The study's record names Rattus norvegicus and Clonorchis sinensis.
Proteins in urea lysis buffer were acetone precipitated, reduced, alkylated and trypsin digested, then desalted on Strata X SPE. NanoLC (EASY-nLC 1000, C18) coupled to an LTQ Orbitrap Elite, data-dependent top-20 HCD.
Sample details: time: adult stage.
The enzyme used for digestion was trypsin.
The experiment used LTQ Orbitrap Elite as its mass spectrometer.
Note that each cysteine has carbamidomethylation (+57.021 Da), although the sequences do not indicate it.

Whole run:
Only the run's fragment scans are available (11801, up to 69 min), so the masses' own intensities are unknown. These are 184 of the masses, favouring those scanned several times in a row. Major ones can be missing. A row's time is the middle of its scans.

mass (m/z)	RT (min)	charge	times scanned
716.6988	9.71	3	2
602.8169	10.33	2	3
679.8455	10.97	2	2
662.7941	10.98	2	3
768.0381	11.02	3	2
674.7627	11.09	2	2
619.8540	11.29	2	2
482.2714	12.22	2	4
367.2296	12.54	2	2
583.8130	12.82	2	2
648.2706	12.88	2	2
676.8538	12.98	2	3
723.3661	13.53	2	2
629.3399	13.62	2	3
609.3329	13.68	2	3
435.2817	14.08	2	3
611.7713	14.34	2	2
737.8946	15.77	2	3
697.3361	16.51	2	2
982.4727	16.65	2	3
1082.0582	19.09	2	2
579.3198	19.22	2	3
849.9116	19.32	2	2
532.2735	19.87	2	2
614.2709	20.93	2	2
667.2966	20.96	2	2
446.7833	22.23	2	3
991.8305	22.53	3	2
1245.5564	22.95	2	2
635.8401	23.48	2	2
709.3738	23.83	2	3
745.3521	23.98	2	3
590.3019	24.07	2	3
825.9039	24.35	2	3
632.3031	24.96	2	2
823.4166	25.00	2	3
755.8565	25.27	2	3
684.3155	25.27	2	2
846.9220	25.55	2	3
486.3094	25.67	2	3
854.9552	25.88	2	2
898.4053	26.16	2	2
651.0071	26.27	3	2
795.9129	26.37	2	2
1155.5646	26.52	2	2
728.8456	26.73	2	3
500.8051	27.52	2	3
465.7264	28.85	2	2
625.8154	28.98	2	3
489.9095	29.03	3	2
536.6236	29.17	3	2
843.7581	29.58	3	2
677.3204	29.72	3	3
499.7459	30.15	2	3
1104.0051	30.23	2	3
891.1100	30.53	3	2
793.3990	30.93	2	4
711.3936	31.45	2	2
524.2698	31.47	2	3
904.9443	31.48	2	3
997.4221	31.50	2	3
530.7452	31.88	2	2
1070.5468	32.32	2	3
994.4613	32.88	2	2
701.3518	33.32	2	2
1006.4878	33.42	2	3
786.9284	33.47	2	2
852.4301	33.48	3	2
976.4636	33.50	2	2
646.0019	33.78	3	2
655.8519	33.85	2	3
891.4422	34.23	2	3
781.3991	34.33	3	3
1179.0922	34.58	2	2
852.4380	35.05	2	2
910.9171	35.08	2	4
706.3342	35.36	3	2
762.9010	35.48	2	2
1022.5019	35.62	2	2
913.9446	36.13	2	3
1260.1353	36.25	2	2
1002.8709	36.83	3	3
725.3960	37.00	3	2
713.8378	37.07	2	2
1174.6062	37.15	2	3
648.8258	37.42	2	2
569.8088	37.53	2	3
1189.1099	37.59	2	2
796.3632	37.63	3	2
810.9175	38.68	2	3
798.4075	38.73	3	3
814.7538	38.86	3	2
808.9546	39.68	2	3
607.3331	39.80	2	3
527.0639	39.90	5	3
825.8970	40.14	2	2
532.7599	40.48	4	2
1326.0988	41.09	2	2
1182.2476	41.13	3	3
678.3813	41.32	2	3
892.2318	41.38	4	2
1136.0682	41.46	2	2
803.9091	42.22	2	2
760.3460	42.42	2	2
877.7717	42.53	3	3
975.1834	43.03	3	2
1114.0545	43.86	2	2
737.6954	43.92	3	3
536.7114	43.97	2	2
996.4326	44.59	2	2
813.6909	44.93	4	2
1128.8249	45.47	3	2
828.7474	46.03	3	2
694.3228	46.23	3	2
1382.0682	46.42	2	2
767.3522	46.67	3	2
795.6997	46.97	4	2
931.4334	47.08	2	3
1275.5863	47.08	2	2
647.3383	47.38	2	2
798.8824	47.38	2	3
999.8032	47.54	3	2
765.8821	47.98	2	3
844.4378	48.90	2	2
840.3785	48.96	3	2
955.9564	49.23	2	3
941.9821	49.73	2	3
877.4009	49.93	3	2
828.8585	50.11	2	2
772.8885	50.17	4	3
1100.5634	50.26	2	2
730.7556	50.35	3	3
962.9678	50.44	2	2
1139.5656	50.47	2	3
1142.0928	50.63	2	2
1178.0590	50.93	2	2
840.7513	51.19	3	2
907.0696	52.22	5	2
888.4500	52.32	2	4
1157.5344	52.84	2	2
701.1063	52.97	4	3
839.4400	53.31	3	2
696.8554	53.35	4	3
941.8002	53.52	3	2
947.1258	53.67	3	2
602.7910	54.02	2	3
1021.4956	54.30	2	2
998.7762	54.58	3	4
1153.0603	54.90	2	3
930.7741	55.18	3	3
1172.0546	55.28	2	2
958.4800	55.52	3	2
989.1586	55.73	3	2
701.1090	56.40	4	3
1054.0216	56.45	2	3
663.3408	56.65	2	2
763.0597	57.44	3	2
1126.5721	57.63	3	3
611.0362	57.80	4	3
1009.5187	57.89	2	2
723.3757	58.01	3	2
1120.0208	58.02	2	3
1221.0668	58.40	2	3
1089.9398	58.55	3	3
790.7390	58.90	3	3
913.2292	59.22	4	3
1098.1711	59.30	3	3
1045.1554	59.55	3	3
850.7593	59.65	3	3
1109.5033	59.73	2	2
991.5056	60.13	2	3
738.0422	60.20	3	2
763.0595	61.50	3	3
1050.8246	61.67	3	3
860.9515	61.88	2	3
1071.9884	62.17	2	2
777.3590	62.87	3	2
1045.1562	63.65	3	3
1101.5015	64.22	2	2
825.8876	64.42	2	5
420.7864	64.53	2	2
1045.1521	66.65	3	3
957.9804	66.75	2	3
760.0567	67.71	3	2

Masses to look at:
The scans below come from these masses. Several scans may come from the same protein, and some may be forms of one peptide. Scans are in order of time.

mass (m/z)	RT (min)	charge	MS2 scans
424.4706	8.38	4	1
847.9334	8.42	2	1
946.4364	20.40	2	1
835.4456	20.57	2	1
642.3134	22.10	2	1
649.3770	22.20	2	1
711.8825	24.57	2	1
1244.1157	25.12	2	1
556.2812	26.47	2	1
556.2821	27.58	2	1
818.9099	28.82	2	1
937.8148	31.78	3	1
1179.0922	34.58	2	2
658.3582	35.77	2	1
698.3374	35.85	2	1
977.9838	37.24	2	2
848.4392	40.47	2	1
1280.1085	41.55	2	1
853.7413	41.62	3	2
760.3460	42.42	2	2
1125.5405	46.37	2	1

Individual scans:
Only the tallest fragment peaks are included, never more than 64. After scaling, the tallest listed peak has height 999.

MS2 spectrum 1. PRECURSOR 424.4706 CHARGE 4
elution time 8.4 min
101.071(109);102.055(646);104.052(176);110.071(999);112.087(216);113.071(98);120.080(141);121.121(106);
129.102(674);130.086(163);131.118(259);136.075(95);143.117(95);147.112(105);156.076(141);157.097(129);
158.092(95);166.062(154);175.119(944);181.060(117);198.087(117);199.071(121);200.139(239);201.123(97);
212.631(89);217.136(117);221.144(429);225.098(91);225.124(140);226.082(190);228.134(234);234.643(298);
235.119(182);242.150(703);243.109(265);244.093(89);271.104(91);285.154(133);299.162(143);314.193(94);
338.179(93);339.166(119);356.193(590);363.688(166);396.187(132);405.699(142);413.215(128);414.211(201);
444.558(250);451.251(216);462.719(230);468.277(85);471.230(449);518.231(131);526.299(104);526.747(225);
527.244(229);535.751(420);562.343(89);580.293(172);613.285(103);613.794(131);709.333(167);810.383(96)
Potential peptides: {"LQNIGVENTEEHRR": "99%"}
Fragment assignments: y1 at 175.119, y3 at 468.277, y3^2 at 234.643, y4^2 at 299.162, y5^2 at 363.688, y6^2 at 414.211, y7^2 at 471.230, y8^2 at 535.751, y10^2 at 613.794, b2 at 242.150, b3 at 356.193, b5 at 526.299, y1-NH3 at 158.092, y2-NH3 at 314.193, y3-NH3 at 451.251, y4-NH3 at 580.293, y5-NH3 at 709.333, y6-NH3 at 810.383, y6-NH3^2 at 405.699, y7-NH3^2 at 462.719, y8-H2O^2 at 526.747, y8-NH3^2 at 527.244, b2-NH3 at 225.124, b3-H2O at 338.179, b3-NH3 at 339.166, internal GV-CO at 129.102, internal GV at 157.097, internal NI-CO at 200.139, internal EN-H2O at 226.082, internal NI at 228.134, internal QN at 243.109, internal EN at 244.093, internal NIG at 285.154, internal QNIG at 413.215, immonium Q at 101.071, immonium E at 102.055, immonium H at 110.071, immonium R-NH3 at 112.087

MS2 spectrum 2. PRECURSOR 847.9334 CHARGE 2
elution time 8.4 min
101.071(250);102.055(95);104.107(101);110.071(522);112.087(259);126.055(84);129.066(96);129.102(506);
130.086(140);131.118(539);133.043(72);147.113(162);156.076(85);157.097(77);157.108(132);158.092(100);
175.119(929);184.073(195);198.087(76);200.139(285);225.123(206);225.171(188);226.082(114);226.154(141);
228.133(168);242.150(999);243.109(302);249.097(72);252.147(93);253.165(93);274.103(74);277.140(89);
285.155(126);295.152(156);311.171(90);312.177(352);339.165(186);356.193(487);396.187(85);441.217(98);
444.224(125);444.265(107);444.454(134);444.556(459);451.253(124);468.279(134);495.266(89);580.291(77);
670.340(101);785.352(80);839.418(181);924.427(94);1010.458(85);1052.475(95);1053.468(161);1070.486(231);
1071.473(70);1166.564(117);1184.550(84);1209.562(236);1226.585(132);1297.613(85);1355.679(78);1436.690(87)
Potential peptides: unknown

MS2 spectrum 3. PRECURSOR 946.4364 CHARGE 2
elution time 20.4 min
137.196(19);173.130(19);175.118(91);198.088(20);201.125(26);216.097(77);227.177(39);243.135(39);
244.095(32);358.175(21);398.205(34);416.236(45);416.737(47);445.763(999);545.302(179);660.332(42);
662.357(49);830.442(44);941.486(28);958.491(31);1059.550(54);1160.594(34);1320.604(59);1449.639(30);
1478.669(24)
Potential peptides: {"AGSLNECTTQGLDGLAER": "99%"}
Fragment assignments: y1 at 175.118, y5 at 545.302, y6 at 660.332, y8 at 830.442, y9 at 958.491, y10 at 1059.550, y11 at 1160.594, y12 at 1320.604, y13 at 1449.639, b3 at 216.097, y3-NH3 at 358.175, y9-NH3 at 941.486, b3-H2O at 198.088

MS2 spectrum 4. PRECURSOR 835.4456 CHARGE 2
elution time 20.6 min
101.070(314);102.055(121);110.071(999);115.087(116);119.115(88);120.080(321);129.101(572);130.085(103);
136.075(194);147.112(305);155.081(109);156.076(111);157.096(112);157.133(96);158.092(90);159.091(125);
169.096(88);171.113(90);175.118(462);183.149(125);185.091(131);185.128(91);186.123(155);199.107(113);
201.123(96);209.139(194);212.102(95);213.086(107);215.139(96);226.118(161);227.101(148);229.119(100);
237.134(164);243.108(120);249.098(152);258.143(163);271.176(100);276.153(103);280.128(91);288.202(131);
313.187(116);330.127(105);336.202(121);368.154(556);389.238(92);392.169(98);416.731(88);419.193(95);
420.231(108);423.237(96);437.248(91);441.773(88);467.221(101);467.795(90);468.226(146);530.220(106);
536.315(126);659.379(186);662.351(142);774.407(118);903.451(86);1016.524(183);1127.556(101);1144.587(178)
Potential peptides: {"LAQNVQLEDNGSILR": "99%"}
Fragment assignments: y1 at 175.118, y2 at 288.202, y6 at 659.379, y7 at 774.407, y8 at 903.451, y9 at 1016.524, y10 at 1144.587, b2 at 185.128, b3 at 313.187, y1-NH3 at 158.092, y2-NH3 at 271.176, y10-NH3 at 1127.556, a2 at 157.133, immonium Q at 101.070, immonium E at 102.055

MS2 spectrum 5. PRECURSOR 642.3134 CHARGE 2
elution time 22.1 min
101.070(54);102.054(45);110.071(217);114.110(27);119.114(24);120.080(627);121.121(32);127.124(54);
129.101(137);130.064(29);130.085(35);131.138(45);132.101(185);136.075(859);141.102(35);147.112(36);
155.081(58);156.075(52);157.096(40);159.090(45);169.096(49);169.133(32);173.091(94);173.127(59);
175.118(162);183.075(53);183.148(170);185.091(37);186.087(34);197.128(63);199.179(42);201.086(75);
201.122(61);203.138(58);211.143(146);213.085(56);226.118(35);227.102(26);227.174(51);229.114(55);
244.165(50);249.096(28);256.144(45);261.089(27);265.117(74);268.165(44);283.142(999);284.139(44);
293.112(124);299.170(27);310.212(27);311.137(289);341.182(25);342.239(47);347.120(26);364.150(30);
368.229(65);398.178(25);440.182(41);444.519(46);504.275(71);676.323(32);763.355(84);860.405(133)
Potential peptides: {"YFLPSGDSIER": "99%"}
Fragment assignments: y1 at 175.118, y4 at 504.275, y6 at 676.323, y7 at 763.355, y8 at 860.405, b2 at 311.137, a2 at 283.142, internal PS-CO at 157.096, internal SI-CO at 173.127, internal LP-CO at 183.148, internal PS at 185.091, internal SI at 201.122, internal LP at 211.143, internal SGDS at 347.120, immonium E at 102.054, immonium F at 120.080, immonium Y at 136.075

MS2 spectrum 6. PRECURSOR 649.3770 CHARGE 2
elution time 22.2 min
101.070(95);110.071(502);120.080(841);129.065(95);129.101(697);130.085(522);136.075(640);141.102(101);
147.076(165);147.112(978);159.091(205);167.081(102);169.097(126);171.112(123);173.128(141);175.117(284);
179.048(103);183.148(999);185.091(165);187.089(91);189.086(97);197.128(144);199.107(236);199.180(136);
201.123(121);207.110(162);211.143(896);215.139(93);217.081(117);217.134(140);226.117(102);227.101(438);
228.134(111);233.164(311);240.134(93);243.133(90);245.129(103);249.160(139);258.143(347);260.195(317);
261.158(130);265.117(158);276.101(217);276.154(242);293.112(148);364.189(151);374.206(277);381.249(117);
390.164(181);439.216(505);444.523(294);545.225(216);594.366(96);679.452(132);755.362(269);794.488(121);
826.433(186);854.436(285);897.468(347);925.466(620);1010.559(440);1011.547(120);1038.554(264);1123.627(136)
Potential peptides: {"TDDGRPLVALLK": "98%"}
Fragment assignments: y1 at 147.112, y2 at 260.195, b2 at 217.081, b5 at 545.225, b7 at 755.362, b8 at 854.436, b9 at 925.466, b10 at 1038.554, y1-H2O at 129.101, y1-NH3 at 130.085, a2 at 189.086, a8 at 826.433, a9 at 897.468, a10 at 1010.559, internal PLVA at 381.249

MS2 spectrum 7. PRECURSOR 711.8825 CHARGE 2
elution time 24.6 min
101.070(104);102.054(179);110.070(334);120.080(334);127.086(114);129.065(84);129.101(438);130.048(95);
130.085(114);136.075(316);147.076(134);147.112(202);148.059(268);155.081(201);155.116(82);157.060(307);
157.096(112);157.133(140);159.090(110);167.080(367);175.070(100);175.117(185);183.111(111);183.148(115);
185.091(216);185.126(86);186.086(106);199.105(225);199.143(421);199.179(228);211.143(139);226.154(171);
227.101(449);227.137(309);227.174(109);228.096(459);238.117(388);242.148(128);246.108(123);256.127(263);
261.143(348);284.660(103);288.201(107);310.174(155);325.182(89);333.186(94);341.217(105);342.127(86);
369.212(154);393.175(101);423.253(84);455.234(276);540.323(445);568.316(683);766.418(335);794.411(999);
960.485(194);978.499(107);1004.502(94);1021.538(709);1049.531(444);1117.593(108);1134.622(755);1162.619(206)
Potential peptides: {"RSPNLPEPSALIE": "99%"}
Fragment assignments: y1 at 148.059, y2 at 261.143, b4 at 455.234, b5 at 568.316, b6^2 at 333.186, b7 at 794.411, b9 at 978.499, b10 at 1049.531, b11 at 1162.619, y1-H2O at 130.048, b9-H2O at 960.485, a5 at 540.323, a7 at 766.418, a10 at 1021.538, a11 at 1134.622, internal PSA-H2O at 238.117, internal PSA at 256.127, internal PSAL at 369.212, immonium E at 102.054

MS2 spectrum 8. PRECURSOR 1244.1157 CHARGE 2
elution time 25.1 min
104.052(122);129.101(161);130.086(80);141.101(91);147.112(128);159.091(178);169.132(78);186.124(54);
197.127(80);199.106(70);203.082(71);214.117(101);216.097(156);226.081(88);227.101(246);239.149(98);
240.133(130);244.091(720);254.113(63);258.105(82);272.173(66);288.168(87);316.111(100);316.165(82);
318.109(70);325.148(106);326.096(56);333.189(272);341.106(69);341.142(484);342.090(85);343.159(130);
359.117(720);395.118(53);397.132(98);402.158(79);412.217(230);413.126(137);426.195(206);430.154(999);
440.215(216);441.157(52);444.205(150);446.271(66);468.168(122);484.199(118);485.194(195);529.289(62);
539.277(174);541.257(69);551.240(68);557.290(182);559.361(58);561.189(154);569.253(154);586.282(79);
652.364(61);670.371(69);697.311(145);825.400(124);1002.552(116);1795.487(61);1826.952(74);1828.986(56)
Potential peptides: {"NEDAMVPENVEQKPSSATIIWK at M+1": "90%"}
Fragment assignments: y1 at 147.112, y2 at 333.189, y3 at 446.271, y4 at 559.361, y9 at 1002.552, y16 at 1826.952, b2 at 244.091, b3 at 359.117, b4 at 430.154, b5 at 561.189, y1-H2O at 129.101, y1-NH3 at 130.086, y2-NH3 at 316.165, b2-H2O at 226.081, b3-H2O at 341.106, b3-NH3 at 342.090, b4-NH3 at 413.126, a2 at 216.097, a4 at 402.158, internal VP-CO at 169.132, internal NV-CO at 186.124, internal VP at 197.127, internal PE-CO at 199.106, internal AM at 203.082, internal NV at 214.117, internal PE at 227.101, internal EQ at 258.105, internal EDA at 316.111, internal DAM at 318.109, internal ENV-H2O at 325.148, internal PEN at 341.142, internal ENV at 343.159, internal VPEN at 440.215, internal PSSAT at 444.205, internal PSSATI at 557.290, internal PENVE at 569.253, internal PENVEQ at 697.311, immonium M at 104.052, immonium W at 159.091

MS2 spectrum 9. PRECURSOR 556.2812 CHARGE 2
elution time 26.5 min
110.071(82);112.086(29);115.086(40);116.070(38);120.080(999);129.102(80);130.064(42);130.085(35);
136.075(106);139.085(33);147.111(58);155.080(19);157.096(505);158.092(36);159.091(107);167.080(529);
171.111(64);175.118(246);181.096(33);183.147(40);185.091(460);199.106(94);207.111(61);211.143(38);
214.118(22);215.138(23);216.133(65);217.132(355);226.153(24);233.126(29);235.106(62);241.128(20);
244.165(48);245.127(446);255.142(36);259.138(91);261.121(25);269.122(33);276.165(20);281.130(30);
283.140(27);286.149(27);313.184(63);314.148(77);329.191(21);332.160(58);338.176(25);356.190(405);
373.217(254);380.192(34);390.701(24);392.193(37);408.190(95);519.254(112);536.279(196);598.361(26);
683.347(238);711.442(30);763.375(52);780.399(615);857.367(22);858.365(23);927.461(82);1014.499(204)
Potential peptides: {"PSFPFYPTR": "99%"}
Fragment assignments: y1 at 175.118, y2 at 276.165, y3 at 373.217, y4 at 536.279, y5 at 683.347, y6 at 780.399, y6^2 at 390.701, y7 at 927.461, y8 at 1014.499, b2 at 185.091, b3 at 332.160, y1-NH3 at 158.092, y2-NH3 at 259.138, y3-NH3 at 356.190, y4-NH3 at 519.254, y6-NH3 at 763.375, b2-H2O at 167.080, b3-H2O at 314.148, a2 at 157.096, internal PT-CO at 171.111, internal PT-H2O at 181.096, internal PT at 199.106, internal SF-CO at 207.111, internal FP-CO at 217.132, internal YP-CO at 233.126, internal SF at 235.106, internal FP at 245.127, internal YP at 261.121, internal FPF at 392.193, internal PFY at 408.190, immonium R-NH3 at 112.086, immonium F at 120.080, immonium Y at 136.075

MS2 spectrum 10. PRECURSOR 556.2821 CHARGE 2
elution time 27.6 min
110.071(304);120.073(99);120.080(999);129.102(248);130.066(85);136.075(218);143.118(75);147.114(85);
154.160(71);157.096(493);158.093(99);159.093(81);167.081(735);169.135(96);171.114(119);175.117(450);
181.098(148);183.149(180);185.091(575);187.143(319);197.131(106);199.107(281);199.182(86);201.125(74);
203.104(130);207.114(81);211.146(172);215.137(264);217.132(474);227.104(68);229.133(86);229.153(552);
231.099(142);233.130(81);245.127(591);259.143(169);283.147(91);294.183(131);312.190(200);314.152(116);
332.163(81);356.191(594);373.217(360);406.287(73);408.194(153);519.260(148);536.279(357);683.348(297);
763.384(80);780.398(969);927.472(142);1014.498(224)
Same precursor as scan 9. Shared peaks include scan 9's b2, y1, y3, y4, y5, y6, y7 and y8.
Potential peptides: {"PSFPFYPTR": "99%"}
Fragment assignments: y1 at 175.117, y3 at 373.217, y4 at 536.279, y5 at 683.348, y6 at 780.398, y7 at 927.472, y8 at 1014.498, b2 at 185.091, y1-NH3 at 158.093, y3-NH3 at 356.191, b2-H2O at 167.081, b3-H2O at 314.152, a2 at 157.096, internal PT at 199.107, internal FP-CO at 217.132, internal FP at 245.127, immonium F at 120.080, immonium Y at 136.075

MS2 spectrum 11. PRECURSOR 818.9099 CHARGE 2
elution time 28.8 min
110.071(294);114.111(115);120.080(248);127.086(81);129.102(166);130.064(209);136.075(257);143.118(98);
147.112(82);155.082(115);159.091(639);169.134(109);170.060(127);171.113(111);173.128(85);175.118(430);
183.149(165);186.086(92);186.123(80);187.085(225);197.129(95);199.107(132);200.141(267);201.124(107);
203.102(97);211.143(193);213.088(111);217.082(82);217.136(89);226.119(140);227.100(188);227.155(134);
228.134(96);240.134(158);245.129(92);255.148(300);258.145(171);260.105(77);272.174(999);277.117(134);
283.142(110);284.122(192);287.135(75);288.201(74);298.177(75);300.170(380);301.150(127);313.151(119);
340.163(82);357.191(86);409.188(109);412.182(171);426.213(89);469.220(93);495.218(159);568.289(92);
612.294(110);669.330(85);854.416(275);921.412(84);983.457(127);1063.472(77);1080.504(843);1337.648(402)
Potential peptides: {"WIGSIPEGQTVMYR": "99%"}
Fragment assignments: y1 at 175.118, y3 at 469.220, y4 at 568.289, y5 at 669.330, y7 at 854.416, y8 at 983.457, y9 at 1080.504, y12 at 1337.648, b2 at 300.170, b3 at 357.191, y9-NH3 at 1063.472, b4-H2O at 426.213, a2 at 272.174, internal IG-CO at 143.118, internal IG at 171.113, internal SI-CO at 173.128, internal IP-CO at 183.149, internal GQ at 186.086, internal PE-CO at 199.107, internal SI at 201.124, internal IP at 211.143, internal PE at 227.100, internal IGS-H2O at 240.134, internal IGS at 258.145, internal PEG at 284.122, internal GQT at 287.135, internal SIP at 298.177, internal PEGQ at 412.182, internal PEGQTV at 612.294, immonium Y at 136.075, immonium W at 159.091

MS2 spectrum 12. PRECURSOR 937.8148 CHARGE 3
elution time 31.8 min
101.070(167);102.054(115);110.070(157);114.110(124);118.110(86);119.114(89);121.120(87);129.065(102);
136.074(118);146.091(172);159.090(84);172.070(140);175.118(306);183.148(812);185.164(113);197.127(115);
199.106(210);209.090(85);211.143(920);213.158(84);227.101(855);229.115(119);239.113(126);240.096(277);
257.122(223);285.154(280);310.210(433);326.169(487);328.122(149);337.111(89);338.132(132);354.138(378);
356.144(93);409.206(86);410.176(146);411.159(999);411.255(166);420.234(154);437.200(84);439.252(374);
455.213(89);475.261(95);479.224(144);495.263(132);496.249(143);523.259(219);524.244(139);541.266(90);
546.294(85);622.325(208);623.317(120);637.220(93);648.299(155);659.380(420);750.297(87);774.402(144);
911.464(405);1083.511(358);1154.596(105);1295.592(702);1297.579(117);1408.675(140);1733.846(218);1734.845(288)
Potential peptides: {"QQNGLVPIVEPEVLPDGDHDLATAQR": "90%"}
Fragment assignments: y1 at 175.118, y4 at 475.261, y5 at 546.294, y6 at 659.380, y7 at 774.402, y8 at 911.464, y10 at 1083.511, y12 at 1295.592, y12^2 at 648.299, y13 at 1408.675, y16 at 1733.846, b2 at 257.122, b5 at 541.266, b2-H2O at 239.113, b2-NH3 at 240.096, b3-NH3 at 354.138, b4-H2O at 410.176, b4-NH3 at 411.159, b5-H2O at 523.259, b5-NH3 at 524.244, b6-H2O at 622.325, b6-NH3 at 623.317, a1 at 101.070, internal NG at 172.070, internal PI-CO at 183.148, internal LV-CO at 185.164, internal VP at 197.127, internal EP-CO at 199.106, internal EP-H2O at 209.090, internal PI at 211.143, internal LV at 213.158, internal EP at 227.101, internal VE at 229.115, internal NGL at 285.154, internal LVP at 310.210, internal VEP at 326.169, internal EPE-H2O at 338.132, internal EPE at 356.144, internal PIVE at 439.252, internal VEPE at 455.213, internal PDGDHD at 637.220, immonium E at 102.054, immonium H at 110.070, y16 M+1 at 1734.845

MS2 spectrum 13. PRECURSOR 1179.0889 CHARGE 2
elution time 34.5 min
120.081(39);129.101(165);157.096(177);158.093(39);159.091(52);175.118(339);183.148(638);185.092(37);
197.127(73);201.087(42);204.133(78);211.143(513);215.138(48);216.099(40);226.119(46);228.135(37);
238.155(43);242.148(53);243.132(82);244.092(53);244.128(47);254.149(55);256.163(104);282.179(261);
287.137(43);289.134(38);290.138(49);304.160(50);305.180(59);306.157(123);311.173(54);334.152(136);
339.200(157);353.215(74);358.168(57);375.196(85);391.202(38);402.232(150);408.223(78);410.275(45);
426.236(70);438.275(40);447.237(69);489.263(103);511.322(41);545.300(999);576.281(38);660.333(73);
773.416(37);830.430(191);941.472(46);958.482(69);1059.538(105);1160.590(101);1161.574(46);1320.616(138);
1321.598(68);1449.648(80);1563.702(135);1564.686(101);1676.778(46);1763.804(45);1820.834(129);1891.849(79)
Compared with scan 3, the neutral mass is about 465.30 Da heavier. Recurring here: that scan's y5, y6, y8, y9, y10, y11, y12 and y13.
Potential peptides: {"GVVPLAGSLNECTTQGLDGLAER": "99%"}
Fragment assignments: y1 at 175.118, y2 at 304.160, y3 at 375.196, y5 at 545.300, y6 at 660.333, y7 at 773.416, y8 at 830.430, y9 at 958.482, y10 at 1059.538, y11 at 1160.590, y12 at 1320.616, y13 at 1449.648, y14 at 1563.702, y15 at 1676.778, y16 at 1763.804, y17 at 1820.834, y18 at 1891.849, b2 at 157.096, b3 at 256.163, b4 at 353.215, y1-NH3 at 158.093, y2-NH3 at 287.137, y3-NH3 at 358.168, y9-NH3 at 941.472, b3-H2O at 238.155, a2 at 129.101, internal PL-CO at 183.148, internal VP at 197.127, internal AE at 201.087, internal PL at 211.143, internal LAG at 242.148, internal NE at 244.092, internal PLA at 282.179, internal PLAG at 339.200

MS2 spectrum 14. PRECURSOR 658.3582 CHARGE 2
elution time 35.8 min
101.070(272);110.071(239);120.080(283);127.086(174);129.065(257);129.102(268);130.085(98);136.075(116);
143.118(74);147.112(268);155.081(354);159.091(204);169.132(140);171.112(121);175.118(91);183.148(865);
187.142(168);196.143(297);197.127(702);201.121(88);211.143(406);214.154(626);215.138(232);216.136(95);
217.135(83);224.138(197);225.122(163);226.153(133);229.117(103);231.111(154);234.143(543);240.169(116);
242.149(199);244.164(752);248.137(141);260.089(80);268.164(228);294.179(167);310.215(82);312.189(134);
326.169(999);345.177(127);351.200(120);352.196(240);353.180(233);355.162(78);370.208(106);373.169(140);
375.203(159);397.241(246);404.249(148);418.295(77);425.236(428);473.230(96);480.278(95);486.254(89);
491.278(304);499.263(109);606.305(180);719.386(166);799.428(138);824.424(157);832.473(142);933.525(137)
Potential peptides: {"QIQFPLDVMPK": "99%"}
Fragment assignments: y1 at 147.112, y2 at 244.164, y3 at 375.203, y7 at 799.428, b2 at 242.149, b3 at 370.208, y1-H2O at 129.102, y1-NH3 at 130.085, y2-H2O at 226.153, b2-H2O at 224.138, b2-NH3 at 225.122, b3-H2O at 352.196, b3-NH3 at 353.180, b4-H2O at 499.263, b7-H2O at 824.424, a1 at 101.070, a2 at 214.154, internal PLD at 326.169, internal PLDV at 425.236, immonium F at 120.080

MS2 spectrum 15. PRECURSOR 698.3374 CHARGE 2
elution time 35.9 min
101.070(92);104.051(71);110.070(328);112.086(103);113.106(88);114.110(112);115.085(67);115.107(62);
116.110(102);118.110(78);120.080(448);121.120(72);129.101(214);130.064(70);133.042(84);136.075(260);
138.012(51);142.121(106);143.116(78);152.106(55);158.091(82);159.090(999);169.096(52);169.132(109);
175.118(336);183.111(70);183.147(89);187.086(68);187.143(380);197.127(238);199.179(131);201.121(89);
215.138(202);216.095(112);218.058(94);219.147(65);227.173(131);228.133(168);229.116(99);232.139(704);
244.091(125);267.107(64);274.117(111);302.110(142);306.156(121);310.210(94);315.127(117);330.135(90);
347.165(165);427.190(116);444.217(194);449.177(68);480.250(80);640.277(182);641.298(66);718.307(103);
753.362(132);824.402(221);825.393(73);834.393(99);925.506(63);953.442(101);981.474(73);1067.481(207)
Potential peptides: {"IDWFVQYPN(+0.98)GR": "99%"}
Fragment assignments: y1 at 175.118, y2 at 232.139, y3 at 347.165, y4 at 444.217, y8 at 981.474, b2 at 229.116, y1-NH3 at 158.091, y3-NH3 at 330.135, y4-NH3 at 427.190, y6-NH3 at 718.307, a2 at 201.121, internal DWF at 449.177, immonium Q at 101.070, immonium R-NH3 at 112.086, immonium F at 120.080, immonium Y at 136.075, immonium W at 159.090

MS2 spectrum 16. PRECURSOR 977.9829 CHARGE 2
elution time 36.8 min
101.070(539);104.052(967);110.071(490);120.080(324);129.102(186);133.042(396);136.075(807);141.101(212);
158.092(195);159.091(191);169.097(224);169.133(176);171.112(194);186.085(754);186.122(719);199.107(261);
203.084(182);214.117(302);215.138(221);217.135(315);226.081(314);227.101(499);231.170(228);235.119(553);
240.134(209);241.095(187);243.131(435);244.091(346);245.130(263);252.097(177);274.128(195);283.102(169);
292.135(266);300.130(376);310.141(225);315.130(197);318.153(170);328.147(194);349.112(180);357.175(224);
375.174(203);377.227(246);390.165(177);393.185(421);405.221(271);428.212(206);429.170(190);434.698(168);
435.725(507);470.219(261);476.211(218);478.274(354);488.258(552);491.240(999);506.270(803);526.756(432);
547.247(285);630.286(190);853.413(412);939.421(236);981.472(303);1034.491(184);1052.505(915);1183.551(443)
Potential peptides: {"IGPHTPSYQAMLENANVL": "90%"}
Fragment assignments: y2 at 231.170, b2 at 171.112, b4 at 405.221, b5 at 506.270, b8 at 853.413, b9 at 981.472, b9^2 at 491.240, b10 at 1052.505, b10^2 at 526.756, b11 at 1183.551, b5-H2O at 488.258, b10-H2O at 1034.491, a4 at 377.227, a5 at 478.274, internal NAN at 300.130, internal ENA at 315.130, internal LEN at 357.175, internal GPHT at 393.185, internal LENA at 428.212, internal ENAN at 429.170, internal PSYQ at 476.211, internal PSYQA at 547.247, immonium Q at 101.070, immonium M at 104.052, immonium H at 110.071, immonium Y at 136.075

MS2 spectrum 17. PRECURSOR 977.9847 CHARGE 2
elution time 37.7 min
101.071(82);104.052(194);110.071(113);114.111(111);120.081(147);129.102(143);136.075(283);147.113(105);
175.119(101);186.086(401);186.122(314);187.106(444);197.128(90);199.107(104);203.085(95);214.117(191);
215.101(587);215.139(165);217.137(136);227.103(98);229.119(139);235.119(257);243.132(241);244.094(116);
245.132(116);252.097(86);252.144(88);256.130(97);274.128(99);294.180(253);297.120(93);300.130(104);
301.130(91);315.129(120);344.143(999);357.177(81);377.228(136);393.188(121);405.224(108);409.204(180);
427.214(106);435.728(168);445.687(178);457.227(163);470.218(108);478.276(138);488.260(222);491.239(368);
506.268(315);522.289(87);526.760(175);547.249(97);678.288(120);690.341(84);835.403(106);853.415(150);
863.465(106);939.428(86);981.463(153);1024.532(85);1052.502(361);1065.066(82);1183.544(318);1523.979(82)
The same precursor as scan 16. Recurring here: that scan's b4, b5, b8, b9, b9^2, b10, b10^2 and b11.
Potential peptides: {"IGPHTPSYQAMLENANVL": "85%"}
Fragment assignments: b4 at 405.224, b5 at 506.268, b7 at 690.341, b8 at 853.415, b9 at 981.463, b9^2 at 491.239, b10 at 1052.502, b10^2 at 526.760, b11 at 1183.544, b5-H2O at 488.260, b8-H2O at 835.403, a4 at 377.228, a5 at 478.276, internal ENA-H2O at 297.120, internal NAN at 300.130, internal ENA at 315.129, internal LEN at 357.177, internal GPHT at 393.188, internal PSYQA at 547.249, internal PSYQAM at 678.288, immonium Q at 101.071, immonium M at 104.052, immonium H at 110.071, immonium Y at 136.075

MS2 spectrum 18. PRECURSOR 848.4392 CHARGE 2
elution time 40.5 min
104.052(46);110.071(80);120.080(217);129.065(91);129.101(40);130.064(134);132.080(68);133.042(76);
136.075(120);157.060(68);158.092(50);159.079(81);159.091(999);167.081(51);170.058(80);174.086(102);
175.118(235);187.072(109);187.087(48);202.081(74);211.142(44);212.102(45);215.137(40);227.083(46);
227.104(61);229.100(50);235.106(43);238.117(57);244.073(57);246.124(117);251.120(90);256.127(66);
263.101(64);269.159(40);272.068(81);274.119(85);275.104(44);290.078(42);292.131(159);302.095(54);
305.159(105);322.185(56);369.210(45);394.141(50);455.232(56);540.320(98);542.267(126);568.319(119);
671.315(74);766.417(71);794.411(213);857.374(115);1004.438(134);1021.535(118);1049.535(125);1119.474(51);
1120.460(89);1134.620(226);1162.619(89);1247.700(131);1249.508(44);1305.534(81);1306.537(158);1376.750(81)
Relative to scan 7, this peptide measures about 273.11 Da heavier. Shared peaks include scan 7's b4, b5, b7, b10 and b11.
Potential peptides: {"RSPNLPEPSALIECL": "90%"}
Fragment assignments: y2 at 292.131, b4 at 455.232, b5 at 568.319, b7 at 794.411, b10 at 1049.535, b11 at 1162.619, y2-H2O at 274.119, a5 at 540.320, a7 at 766.417, a10 at 1021.535, a11 at 1134.620, immonium C(cam) at 133.042

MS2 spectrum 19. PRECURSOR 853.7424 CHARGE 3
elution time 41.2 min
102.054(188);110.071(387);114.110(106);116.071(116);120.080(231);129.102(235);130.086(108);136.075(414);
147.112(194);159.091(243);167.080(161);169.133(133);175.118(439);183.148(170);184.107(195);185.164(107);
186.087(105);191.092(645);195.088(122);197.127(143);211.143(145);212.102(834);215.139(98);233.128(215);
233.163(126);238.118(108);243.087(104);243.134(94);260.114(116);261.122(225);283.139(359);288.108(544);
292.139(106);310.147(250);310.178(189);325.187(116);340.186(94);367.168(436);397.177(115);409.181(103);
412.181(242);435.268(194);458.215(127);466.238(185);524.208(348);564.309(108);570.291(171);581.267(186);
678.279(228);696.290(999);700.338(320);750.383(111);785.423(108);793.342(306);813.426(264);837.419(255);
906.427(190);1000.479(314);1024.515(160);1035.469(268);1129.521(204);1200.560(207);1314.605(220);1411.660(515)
Potential peptides: {"ATHGVDDPIEIPNAEYSWEFIR": "99%"}
Fragment assignments: y1 at 175.118, y3 at 435.268, y4 at 564.309, y5 at 750.383, y6 at 837.419, y7 at 1000.479, y8 at 1129.521, y9 at 1200.560, y10 at 1314.605, y11 at 1411.660, b3 at 310.147, b4 at 367.168, b5 at 466.238, b6 at 581.267, b7 at 696.290, b8 at 793.342, b8^2 at 397.177, b9 at 906.427, b10 at 1035.469, b3-H2O at 292.139, b7-H2O at 678.279, internal PI-CO at 183.148, internal PN-CO at 184.107, internal NA at 186.087, internal HG at 195.088, internal PI at 211.143, internal PN at 212.102, internal IE-CO at 215.139, internal IE at 243.134, internal PNA at 283.139, internal IPN at 325.187, internal PIE at 340.186, internal HGVD at 409.181, internal PNAE at 412.181, immonium E at 102.054, immonium H at 110.071, immonium F at 120.080, immonium Y at 136.075, immonium W at 159.091

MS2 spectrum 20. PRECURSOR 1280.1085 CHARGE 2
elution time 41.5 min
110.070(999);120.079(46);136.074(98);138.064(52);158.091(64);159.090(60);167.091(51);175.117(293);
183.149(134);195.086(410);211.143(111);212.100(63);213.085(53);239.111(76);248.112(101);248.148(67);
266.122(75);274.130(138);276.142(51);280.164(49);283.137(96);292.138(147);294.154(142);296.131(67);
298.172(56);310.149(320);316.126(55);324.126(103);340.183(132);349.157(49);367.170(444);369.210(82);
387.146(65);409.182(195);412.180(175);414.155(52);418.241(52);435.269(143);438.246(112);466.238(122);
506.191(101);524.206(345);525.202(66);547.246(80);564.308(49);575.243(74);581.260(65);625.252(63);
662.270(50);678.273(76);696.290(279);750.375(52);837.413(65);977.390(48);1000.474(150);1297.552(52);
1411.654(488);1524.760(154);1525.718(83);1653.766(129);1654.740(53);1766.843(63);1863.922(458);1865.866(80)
Same neutral mass as scan 19, at another charge and at about the same time. The peaks in common include scan 19's b7, y1, y3, y4, y5, y6, y7 and y11.
Potential peptides: {"ATHGVDDPIEIPNAEYSWEFIR": "99%"}
Fragment assignments: y1 at 175.117, y3 at 435.269, y4 at 564.308, y5 at 750.375, y6 at 837.413, y7 at 1000.474, y11 at 1411.654, y12 at 1524.760, y13 at 1653.766, y14 at 1766.843, y15 at 1863.922, b3 at 310.149, b4 at 367.170, b5 at 466.238, b6 at 581.260, b7 at 696.290, y1-NH3 at 158.091, y3-NH3 at 418.241, b3-H2O at 292.138, b4-H2O at 349.157, b7-H2O at 678.273, a5 at 438.246, internal HG-CO at 167.091, internal PI-CO at 183.149, internal HG at 195.086, internal PI at 211.143, internal PN at 212.100, internal DP at 213.085, internal TH at 239.111, internal PNA at 283.137, internal HGV at 294.154, internal THG at 296.131, internal WE at 316.126, internal PIE at 340.183, internal GVDD at 387.146, internal HGVD at 409.182, internal PNAE at 412.180, internal PNAEY at 575.243, internal PNAEYS at 662.270, immonium H at 110.070, immonium F at 120.079, immonium Y at 136.074, immonium W at 159.090

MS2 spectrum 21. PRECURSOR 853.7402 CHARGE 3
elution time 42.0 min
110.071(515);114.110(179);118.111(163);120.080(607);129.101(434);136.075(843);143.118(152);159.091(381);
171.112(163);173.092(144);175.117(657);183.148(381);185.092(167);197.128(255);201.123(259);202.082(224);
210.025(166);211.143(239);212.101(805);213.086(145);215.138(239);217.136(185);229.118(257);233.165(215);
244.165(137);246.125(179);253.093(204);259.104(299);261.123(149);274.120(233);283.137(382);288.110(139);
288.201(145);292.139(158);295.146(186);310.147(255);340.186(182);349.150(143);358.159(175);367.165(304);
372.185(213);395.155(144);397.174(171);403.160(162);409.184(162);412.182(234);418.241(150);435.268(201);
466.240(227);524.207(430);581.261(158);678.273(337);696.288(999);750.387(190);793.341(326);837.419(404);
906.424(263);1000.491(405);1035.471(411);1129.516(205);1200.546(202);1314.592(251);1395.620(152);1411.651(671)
Same neutral mass as scan 20, in a different charge state. Shared peaks include that scan's b6, b7, y1, y3, y5, y6, y7 and y11.
Potential peptides: {"ATHGVDDPIEIPNAEYSWEFIR": "99%"}
Fragment assignments: y1 at 175.117, y2 at 288.201, y3 at 435.268, y5 at 750.387, y6 at 837.419, y7 at 1000.491, y8 at 1129.516, y9 at 1200.546, y10 at 1314.592, y11 at 1411.651, b2 at 173.092, b3 at 310.147, b4 at 367.165, b5 at 466.240, b6 at 581.261, b7 at 696.288, b8 at 793.341, b8^2 at 397.174, b9 at 906.424, b10 at 1035.471, y3-NH3 at 418.241, b3-H2O at 292.139, b7-H2O at 678.273, internal PI-CO at 183.148, internal DP-CO at 185.092, internal PI at 211.143, internal PN at 212.101, internal DP at 213.086, internal PNA at 283.137, internal PIE at 340.186, internal SWE at 403.160, internal PNAE at 412.182, immonium H at 110.071, immonium F at 120.080, immonium Y at 136.075, immonium W at 159.091

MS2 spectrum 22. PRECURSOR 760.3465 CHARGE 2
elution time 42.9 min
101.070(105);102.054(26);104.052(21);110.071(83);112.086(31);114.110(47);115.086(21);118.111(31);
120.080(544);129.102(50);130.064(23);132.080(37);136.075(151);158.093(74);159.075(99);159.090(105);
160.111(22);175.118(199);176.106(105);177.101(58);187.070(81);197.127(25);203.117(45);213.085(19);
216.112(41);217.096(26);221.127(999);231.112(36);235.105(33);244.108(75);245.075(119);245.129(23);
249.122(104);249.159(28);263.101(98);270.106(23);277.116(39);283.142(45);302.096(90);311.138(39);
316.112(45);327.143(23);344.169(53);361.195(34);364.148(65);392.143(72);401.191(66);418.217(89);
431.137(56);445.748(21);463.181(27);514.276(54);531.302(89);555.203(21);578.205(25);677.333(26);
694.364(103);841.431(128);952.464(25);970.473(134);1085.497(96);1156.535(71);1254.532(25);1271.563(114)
Potential peptides: {"TFDADEFYLGWR": "99%"}
Fragment assignments: y1 at 175.118, y2 at 361.195, y3 at 418.217, y4 at 531.302, y5 at 694.364, y6 at 841.431, y7 at 970.473, y8 at 1085.497, y9 at 1156.535, y10 at 1271.563, b2 at 249.122, b3 at 364.148, y1-NH3 at 158.093, y2-NH3 at 344.169, y3-NH3 at 401.191, y4-NH3 at 514.276, y5-NH3 at 677.333, y7-H2O at 952.464, y10-NH3 at 1254.532, b2-H2O at 231.112, a2 at 221.127, internal DA-CO at 159.075, internal DA at 187.070, internal GW-CO at 216.112, internal FD-CO at 235.105, internal GW at 244.108, internal DE at 245.075, internal FD at 263.101, internal EF at 277.116, internal FY-CO at 283.142, internal DAD at 302.096, internal FY at 311.138, internal ADE at 316.112, internal DEF at 392.143, internal DADE at 431.137, internal ADEF at 463.181, internal DEFY at 555.203, immonium E at 102.054, immonium R-NH3 at 112.086, immonium F at 120.080, immonium Y at 136.075, immonium W at 159.090

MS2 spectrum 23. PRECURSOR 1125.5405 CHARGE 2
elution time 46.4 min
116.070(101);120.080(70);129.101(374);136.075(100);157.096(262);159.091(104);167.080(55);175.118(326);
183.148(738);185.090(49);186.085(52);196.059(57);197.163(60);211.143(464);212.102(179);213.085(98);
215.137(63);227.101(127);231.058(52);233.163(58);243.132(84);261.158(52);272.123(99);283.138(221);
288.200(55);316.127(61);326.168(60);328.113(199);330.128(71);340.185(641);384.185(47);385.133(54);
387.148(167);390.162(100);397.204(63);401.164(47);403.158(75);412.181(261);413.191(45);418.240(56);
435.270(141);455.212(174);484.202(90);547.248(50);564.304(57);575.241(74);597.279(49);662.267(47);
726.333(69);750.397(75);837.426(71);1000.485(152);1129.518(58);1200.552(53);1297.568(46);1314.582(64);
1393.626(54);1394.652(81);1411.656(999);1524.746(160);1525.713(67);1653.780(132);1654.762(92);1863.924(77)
Compared with scan 21, the neutral mass is about 309.13 Da lighter. Recurring here: scan 21's y3, y5, y6, y7, y8, y9, y10 and y11. Moved by the same mass: scan 21's b6 to 272.123 (b3 here), b7 to 387.148 (b4 here), b8 to 484.202 (b5 here), b9 to 597.279 (b6 here), b10 to 726.333 (b7 here).
Potential peptides: {"GVDDPIEIPNAEYSWEFIR": "99%"}
Fragment assignments: y1 at 175.118, y2 at 288.200, y3 at 435.270, y4 at 564.304, y5 at 750.397, y6 at 837.426, y7 at 1000.485, y8 at 1129.518, y9 at 1200.552, y10 at 1314.582, y11 at 1411.656, y12 at 1524.746, y13 at 1653.780, y15 at 1863.924, b2 at 157.096, b3 at 272.123, b4 at 387.148, b5 at 484.202, b6 at 597.279, b7 at 726.333, y3-NH3 at 418.240, y10-NH3 at 1297.568, y11-H2O at 1393.626, y11-NH3 at 1394.652, a2 at 129.101, internal PI-CO at 183.148, internal DP-CO at 185.090, internal NA at 186.085, internal PI at 211.143, internal PN at 212.102, internal DP at 213.085, internal IE-CO at 215.137, internal DD at 231.058, internal FI-CO at 233.163, internal IE at 243.132, internal FI at 261.158, internal PNA at 283.138, internal WE at 316.127, internal DPI at 326.168, internal DDP at 328.113, internal VDD at 330.128, internal PIE at 340.185, internal SWE at 403.158, internal PNAE at 412.181, internal DPIE at 455.212, internal PNAEY at 575.241, immonium F at 120.080, immonium Y at 136.075, immonium W at 159.091

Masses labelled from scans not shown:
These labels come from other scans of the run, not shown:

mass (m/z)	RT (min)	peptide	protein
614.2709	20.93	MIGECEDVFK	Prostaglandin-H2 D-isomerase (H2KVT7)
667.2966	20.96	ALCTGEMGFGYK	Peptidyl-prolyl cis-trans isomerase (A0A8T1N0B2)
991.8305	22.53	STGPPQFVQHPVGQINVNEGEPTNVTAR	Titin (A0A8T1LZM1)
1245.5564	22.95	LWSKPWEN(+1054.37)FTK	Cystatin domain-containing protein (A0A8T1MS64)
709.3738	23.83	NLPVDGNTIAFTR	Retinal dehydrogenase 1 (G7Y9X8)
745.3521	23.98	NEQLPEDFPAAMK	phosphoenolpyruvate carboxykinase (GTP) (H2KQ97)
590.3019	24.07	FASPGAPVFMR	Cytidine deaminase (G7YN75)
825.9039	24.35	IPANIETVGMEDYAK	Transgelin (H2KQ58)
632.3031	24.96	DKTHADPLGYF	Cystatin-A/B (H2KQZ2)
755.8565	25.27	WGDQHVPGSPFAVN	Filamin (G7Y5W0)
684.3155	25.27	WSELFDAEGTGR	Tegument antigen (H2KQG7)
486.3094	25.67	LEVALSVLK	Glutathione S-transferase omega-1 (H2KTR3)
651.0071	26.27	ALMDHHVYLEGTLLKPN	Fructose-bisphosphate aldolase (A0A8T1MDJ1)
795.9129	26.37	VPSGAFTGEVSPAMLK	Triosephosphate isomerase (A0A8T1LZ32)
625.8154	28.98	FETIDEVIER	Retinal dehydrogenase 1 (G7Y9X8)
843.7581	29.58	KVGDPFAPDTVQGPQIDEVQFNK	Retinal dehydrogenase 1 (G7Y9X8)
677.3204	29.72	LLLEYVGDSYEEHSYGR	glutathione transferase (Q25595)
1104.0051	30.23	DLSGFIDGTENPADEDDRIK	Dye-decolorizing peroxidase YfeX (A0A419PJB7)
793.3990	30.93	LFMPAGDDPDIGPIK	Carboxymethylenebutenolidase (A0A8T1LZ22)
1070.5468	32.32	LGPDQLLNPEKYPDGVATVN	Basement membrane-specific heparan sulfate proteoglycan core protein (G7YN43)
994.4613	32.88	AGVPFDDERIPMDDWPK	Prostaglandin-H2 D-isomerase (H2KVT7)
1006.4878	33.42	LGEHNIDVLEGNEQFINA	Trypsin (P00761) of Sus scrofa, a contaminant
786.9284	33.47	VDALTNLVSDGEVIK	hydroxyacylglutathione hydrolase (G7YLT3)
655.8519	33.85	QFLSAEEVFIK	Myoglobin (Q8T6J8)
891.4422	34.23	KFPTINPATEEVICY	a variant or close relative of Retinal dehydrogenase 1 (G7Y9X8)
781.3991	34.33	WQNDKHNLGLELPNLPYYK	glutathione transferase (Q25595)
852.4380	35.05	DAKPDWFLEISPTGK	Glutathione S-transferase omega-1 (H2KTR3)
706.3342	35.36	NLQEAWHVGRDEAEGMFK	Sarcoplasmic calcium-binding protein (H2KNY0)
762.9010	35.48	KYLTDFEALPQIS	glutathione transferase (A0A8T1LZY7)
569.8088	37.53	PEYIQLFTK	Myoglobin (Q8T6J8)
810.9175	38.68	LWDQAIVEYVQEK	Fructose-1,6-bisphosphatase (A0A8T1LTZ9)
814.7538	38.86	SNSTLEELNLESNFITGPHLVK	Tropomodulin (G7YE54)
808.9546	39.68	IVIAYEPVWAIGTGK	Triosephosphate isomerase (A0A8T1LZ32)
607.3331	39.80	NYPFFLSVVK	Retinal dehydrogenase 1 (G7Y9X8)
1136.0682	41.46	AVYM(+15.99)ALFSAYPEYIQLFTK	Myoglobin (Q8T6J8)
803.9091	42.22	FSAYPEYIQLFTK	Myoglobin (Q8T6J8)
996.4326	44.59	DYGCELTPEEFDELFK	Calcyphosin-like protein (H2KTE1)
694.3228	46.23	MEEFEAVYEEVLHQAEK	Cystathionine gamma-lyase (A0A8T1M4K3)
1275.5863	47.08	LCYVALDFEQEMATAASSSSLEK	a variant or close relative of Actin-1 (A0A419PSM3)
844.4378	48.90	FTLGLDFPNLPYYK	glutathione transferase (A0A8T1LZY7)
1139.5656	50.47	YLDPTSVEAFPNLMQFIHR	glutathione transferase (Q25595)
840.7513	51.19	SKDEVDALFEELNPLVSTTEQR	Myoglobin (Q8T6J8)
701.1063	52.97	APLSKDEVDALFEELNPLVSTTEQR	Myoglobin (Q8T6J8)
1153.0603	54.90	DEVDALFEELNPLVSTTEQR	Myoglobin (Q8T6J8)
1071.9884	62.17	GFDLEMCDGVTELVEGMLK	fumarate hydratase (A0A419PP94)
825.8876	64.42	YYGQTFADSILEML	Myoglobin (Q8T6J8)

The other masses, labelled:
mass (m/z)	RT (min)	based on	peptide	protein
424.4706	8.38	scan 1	LQNIGVENTEEHRR	Fructose-bisphosphate aldolase (G7YM44)
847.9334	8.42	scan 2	unlabelled	-
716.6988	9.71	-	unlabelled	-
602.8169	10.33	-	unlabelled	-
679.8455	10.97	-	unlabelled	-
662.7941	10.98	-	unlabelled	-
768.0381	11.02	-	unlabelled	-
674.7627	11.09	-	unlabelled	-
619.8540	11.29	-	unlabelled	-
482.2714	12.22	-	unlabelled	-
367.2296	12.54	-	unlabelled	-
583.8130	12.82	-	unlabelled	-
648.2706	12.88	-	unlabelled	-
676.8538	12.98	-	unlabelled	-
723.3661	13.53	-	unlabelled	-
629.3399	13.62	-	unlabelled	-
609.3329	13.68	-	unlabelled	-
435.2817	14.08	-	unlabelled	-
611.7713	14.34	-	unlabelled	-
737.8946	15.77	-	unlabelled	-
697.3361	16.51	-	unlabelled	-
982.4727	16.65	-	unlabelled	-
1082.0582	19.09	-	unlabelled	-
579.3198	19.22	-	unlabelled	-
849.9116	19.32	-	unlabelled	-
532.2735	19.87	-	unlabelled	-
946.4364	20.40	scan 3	AGSLNECTTQGLDGLAER	Fructose-bisphosphate aldolase (G7YM44)
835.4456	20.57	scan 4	LAQNVQLEDNGSILR	Basement membrane-specific heparan sulfate proteoglycan core protein (G7YN43)
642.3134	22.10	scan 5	YFLPSGDSIER	Basement membrane-specific heparan sulfate proteoglycan core protein (G7YN43)
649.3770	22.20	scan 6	TDDGRPLVALLK	Fructose-bisphosphate aldolase (G7YM44)
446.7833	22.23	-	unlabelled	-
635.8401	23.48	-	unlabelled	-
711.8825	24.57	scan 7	RSPNLPEPSALIE	Basement membrane-specific heparan sulfate proteoglycan core protein (G7YN43)
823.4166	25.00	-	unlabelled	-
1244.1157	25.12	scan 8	NEDAMVPENVEQKPSSATIIWK at M+1	Basement membrane-specific heparan sulfate proteoglycan core protein (G7YN43)
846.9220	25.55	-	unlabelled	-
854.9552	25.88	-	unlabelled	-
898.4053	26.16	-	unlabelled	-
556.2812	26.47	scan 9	PSFPFYPTR	Basement membrane-specific heparan sulfate proteoglycan core protein (G7YN43)
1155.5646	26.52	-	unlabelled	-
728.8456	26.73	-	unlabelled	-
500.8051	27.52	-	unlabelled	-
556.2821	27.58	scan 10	PSFPFYPTR	Basement membrane-specific heparan sulfate proteoglycan core protein (G7YN43)
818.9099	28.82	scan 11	WIGSIPEGQTVMYR	Basement membrane-specific heparan sulfate proteoglycan core protein (G7YN43)
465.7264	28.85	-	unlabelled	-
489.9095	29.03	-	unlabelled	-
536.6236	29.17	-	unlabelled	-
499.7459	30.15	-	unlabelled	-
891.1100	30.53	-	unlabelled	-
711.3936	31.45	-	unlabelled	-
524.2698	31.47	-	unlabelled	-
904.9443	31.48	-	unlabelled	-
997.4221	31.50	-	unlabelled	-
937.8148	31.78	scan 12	QQNGLVPIVEPEVLPDGDHDLATAQR	Fructose-bisphosphate aldolase (G7YM44)
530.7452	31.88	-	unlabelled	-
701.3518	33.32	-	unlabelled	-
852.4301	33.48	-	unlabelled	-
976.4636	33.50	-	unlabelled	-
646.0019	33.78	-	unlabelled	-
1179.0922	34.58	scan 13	GVVPLAGSLNECTTQGLDGLAER	Fructose-bisphosphate aldolase (G7YM44)
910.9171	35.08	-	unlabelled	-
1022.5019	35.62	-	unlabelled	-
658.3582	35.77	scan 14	QIQFPLDVMPK	Basement membrane-specific heparan sulfate proteoglycan core protein (G7YN43)
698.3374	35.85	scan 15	IDWFVQYPN(+0.98)GR	Basement membrane-specific heparan sulfate proteoglycan core protein (G7YN43)
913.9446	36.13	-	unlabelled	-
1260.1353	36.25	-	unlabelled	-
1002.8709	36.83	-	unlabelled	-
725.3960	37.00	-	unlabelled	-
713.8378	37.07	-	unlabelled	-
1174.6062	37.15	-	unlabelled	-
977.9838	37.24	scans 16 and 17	IGPHTPSYQAMLENANVL	Fructose-bisphosphate aldolase (G7YM44)
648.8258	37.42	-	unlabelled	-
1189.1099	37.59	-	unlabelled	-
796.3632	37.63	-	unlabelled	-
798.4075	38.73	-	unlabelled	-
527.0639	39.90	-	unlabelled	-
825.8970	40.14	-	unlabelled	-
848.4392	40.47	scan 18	RSPNLPEPSALIECL	Basement membrane-specific heparan sulfate proteoglycan core protein (G7YN43)
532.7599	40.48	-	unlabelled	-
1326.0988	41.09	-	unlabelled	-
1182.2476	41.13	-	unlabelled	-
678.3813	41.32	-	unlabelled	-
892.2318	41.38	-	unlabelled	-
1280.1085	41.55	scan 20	ATHGVDDPIEIPNAEYSWEFIR	Basement membrane-specific heparan sulfate proteoglycan core protein (G7YN43)
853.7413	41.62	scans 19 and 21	ATHGVDDPIEIPNAEYSWEFIR	Basement membrane-specific heparan sulfate proteoglycan core protein (G7YN43)
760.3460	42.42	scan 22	TFDADEFYLGWR	Basement membrane-specific heparan sulfate proteoglycan core protein (G7YN43)
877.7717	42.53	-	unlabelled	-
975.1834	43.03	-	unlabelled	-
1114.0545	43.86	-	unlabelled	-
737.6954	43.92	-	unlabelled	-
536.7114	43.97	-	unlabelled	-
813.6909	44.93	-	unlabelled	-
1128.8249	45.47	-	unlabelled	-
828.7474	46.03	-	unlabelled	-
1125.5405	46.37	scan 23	GVDDPIEIPNAEYSWEFIR	Basement membrane-specific heparan sulfate proteoglycan core protein (G7YN43)
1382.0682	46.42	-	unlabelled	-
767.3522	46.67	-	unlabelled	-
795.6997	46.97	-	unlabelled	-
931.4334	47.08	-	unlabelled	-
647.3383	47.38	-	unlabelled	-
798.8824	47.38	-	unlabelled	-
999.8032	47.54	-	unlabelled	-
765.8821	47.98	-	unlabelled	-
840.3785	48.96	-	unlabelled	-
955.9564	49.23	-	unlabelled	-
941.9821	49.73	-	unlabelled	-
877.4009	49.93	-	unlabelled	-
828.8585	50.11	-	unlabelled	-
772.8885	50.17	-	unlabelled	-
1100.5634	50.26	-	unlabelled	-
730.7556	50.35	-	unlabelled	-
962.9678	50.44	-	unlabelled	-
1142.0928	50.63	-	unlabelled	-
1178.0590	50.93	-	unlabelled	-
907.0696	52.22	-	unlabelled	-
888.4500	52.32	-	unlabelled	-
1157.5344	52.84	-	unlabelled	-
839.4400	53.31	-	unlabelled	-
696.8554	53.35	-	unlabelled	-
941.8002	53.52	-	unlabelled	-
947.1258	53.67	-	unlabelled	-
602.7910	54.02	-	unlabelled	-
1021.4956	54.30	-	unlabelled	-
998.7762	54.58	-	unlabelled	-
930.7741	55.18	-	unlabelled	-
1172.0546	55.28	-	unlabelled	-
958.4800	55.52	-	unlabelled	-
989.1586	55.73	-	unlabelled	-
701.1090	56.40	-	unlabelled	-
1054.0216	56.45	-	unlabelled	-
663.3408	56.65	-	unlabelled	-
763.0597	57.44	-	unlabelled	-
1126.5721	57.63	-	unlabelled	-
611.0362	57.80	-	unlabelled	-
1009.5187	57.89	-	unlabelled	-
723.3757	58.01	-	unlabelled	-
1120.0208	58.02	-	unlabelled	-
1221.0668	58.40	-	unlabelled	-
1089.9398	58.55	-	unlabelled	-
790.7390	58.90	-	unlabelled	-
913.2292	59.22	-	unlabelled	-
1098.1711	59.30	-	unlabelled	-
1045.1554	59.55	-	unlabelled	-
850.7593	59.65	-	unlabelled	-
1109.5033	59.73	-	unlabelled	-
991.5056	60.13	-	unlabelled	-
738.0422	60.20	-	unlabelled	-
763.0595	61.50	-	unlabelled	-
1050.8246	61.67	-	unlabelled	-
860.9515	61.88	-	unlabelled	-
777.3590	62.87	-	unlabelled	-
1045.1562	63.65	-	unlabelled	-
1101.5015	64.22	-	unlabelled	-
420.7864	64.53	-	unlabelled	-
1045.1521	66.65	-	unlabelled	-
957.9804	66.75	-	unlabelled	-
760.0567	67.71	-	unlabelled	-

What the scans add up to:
- Scans 1, 3, 6, 12, 13, 16 and 17: 6 peptides of Fructose-bisphosphate aldolase (CLF_111921, G7YM44). These scans cover residues 554-567, 598-609, 622-644, 664-681 and 689-714 of its 873 residues.
- Scans 4, 5, 7, 8, 9, 10, 11, 14, 15, 18, 19, 20, 21, 22 and 23: 12 peptides of Basement membrane-specific heparan sulfate proteoglycan core protein (CLF_102536, G7YN43). These scans cover residues 351-364, 558-568, 2410-2420, 2429-2443, 2623-2631, 2650-2671, 2701-2711, 3006-3017, 3056-3070 and 3137-3158 of its 6814 residues.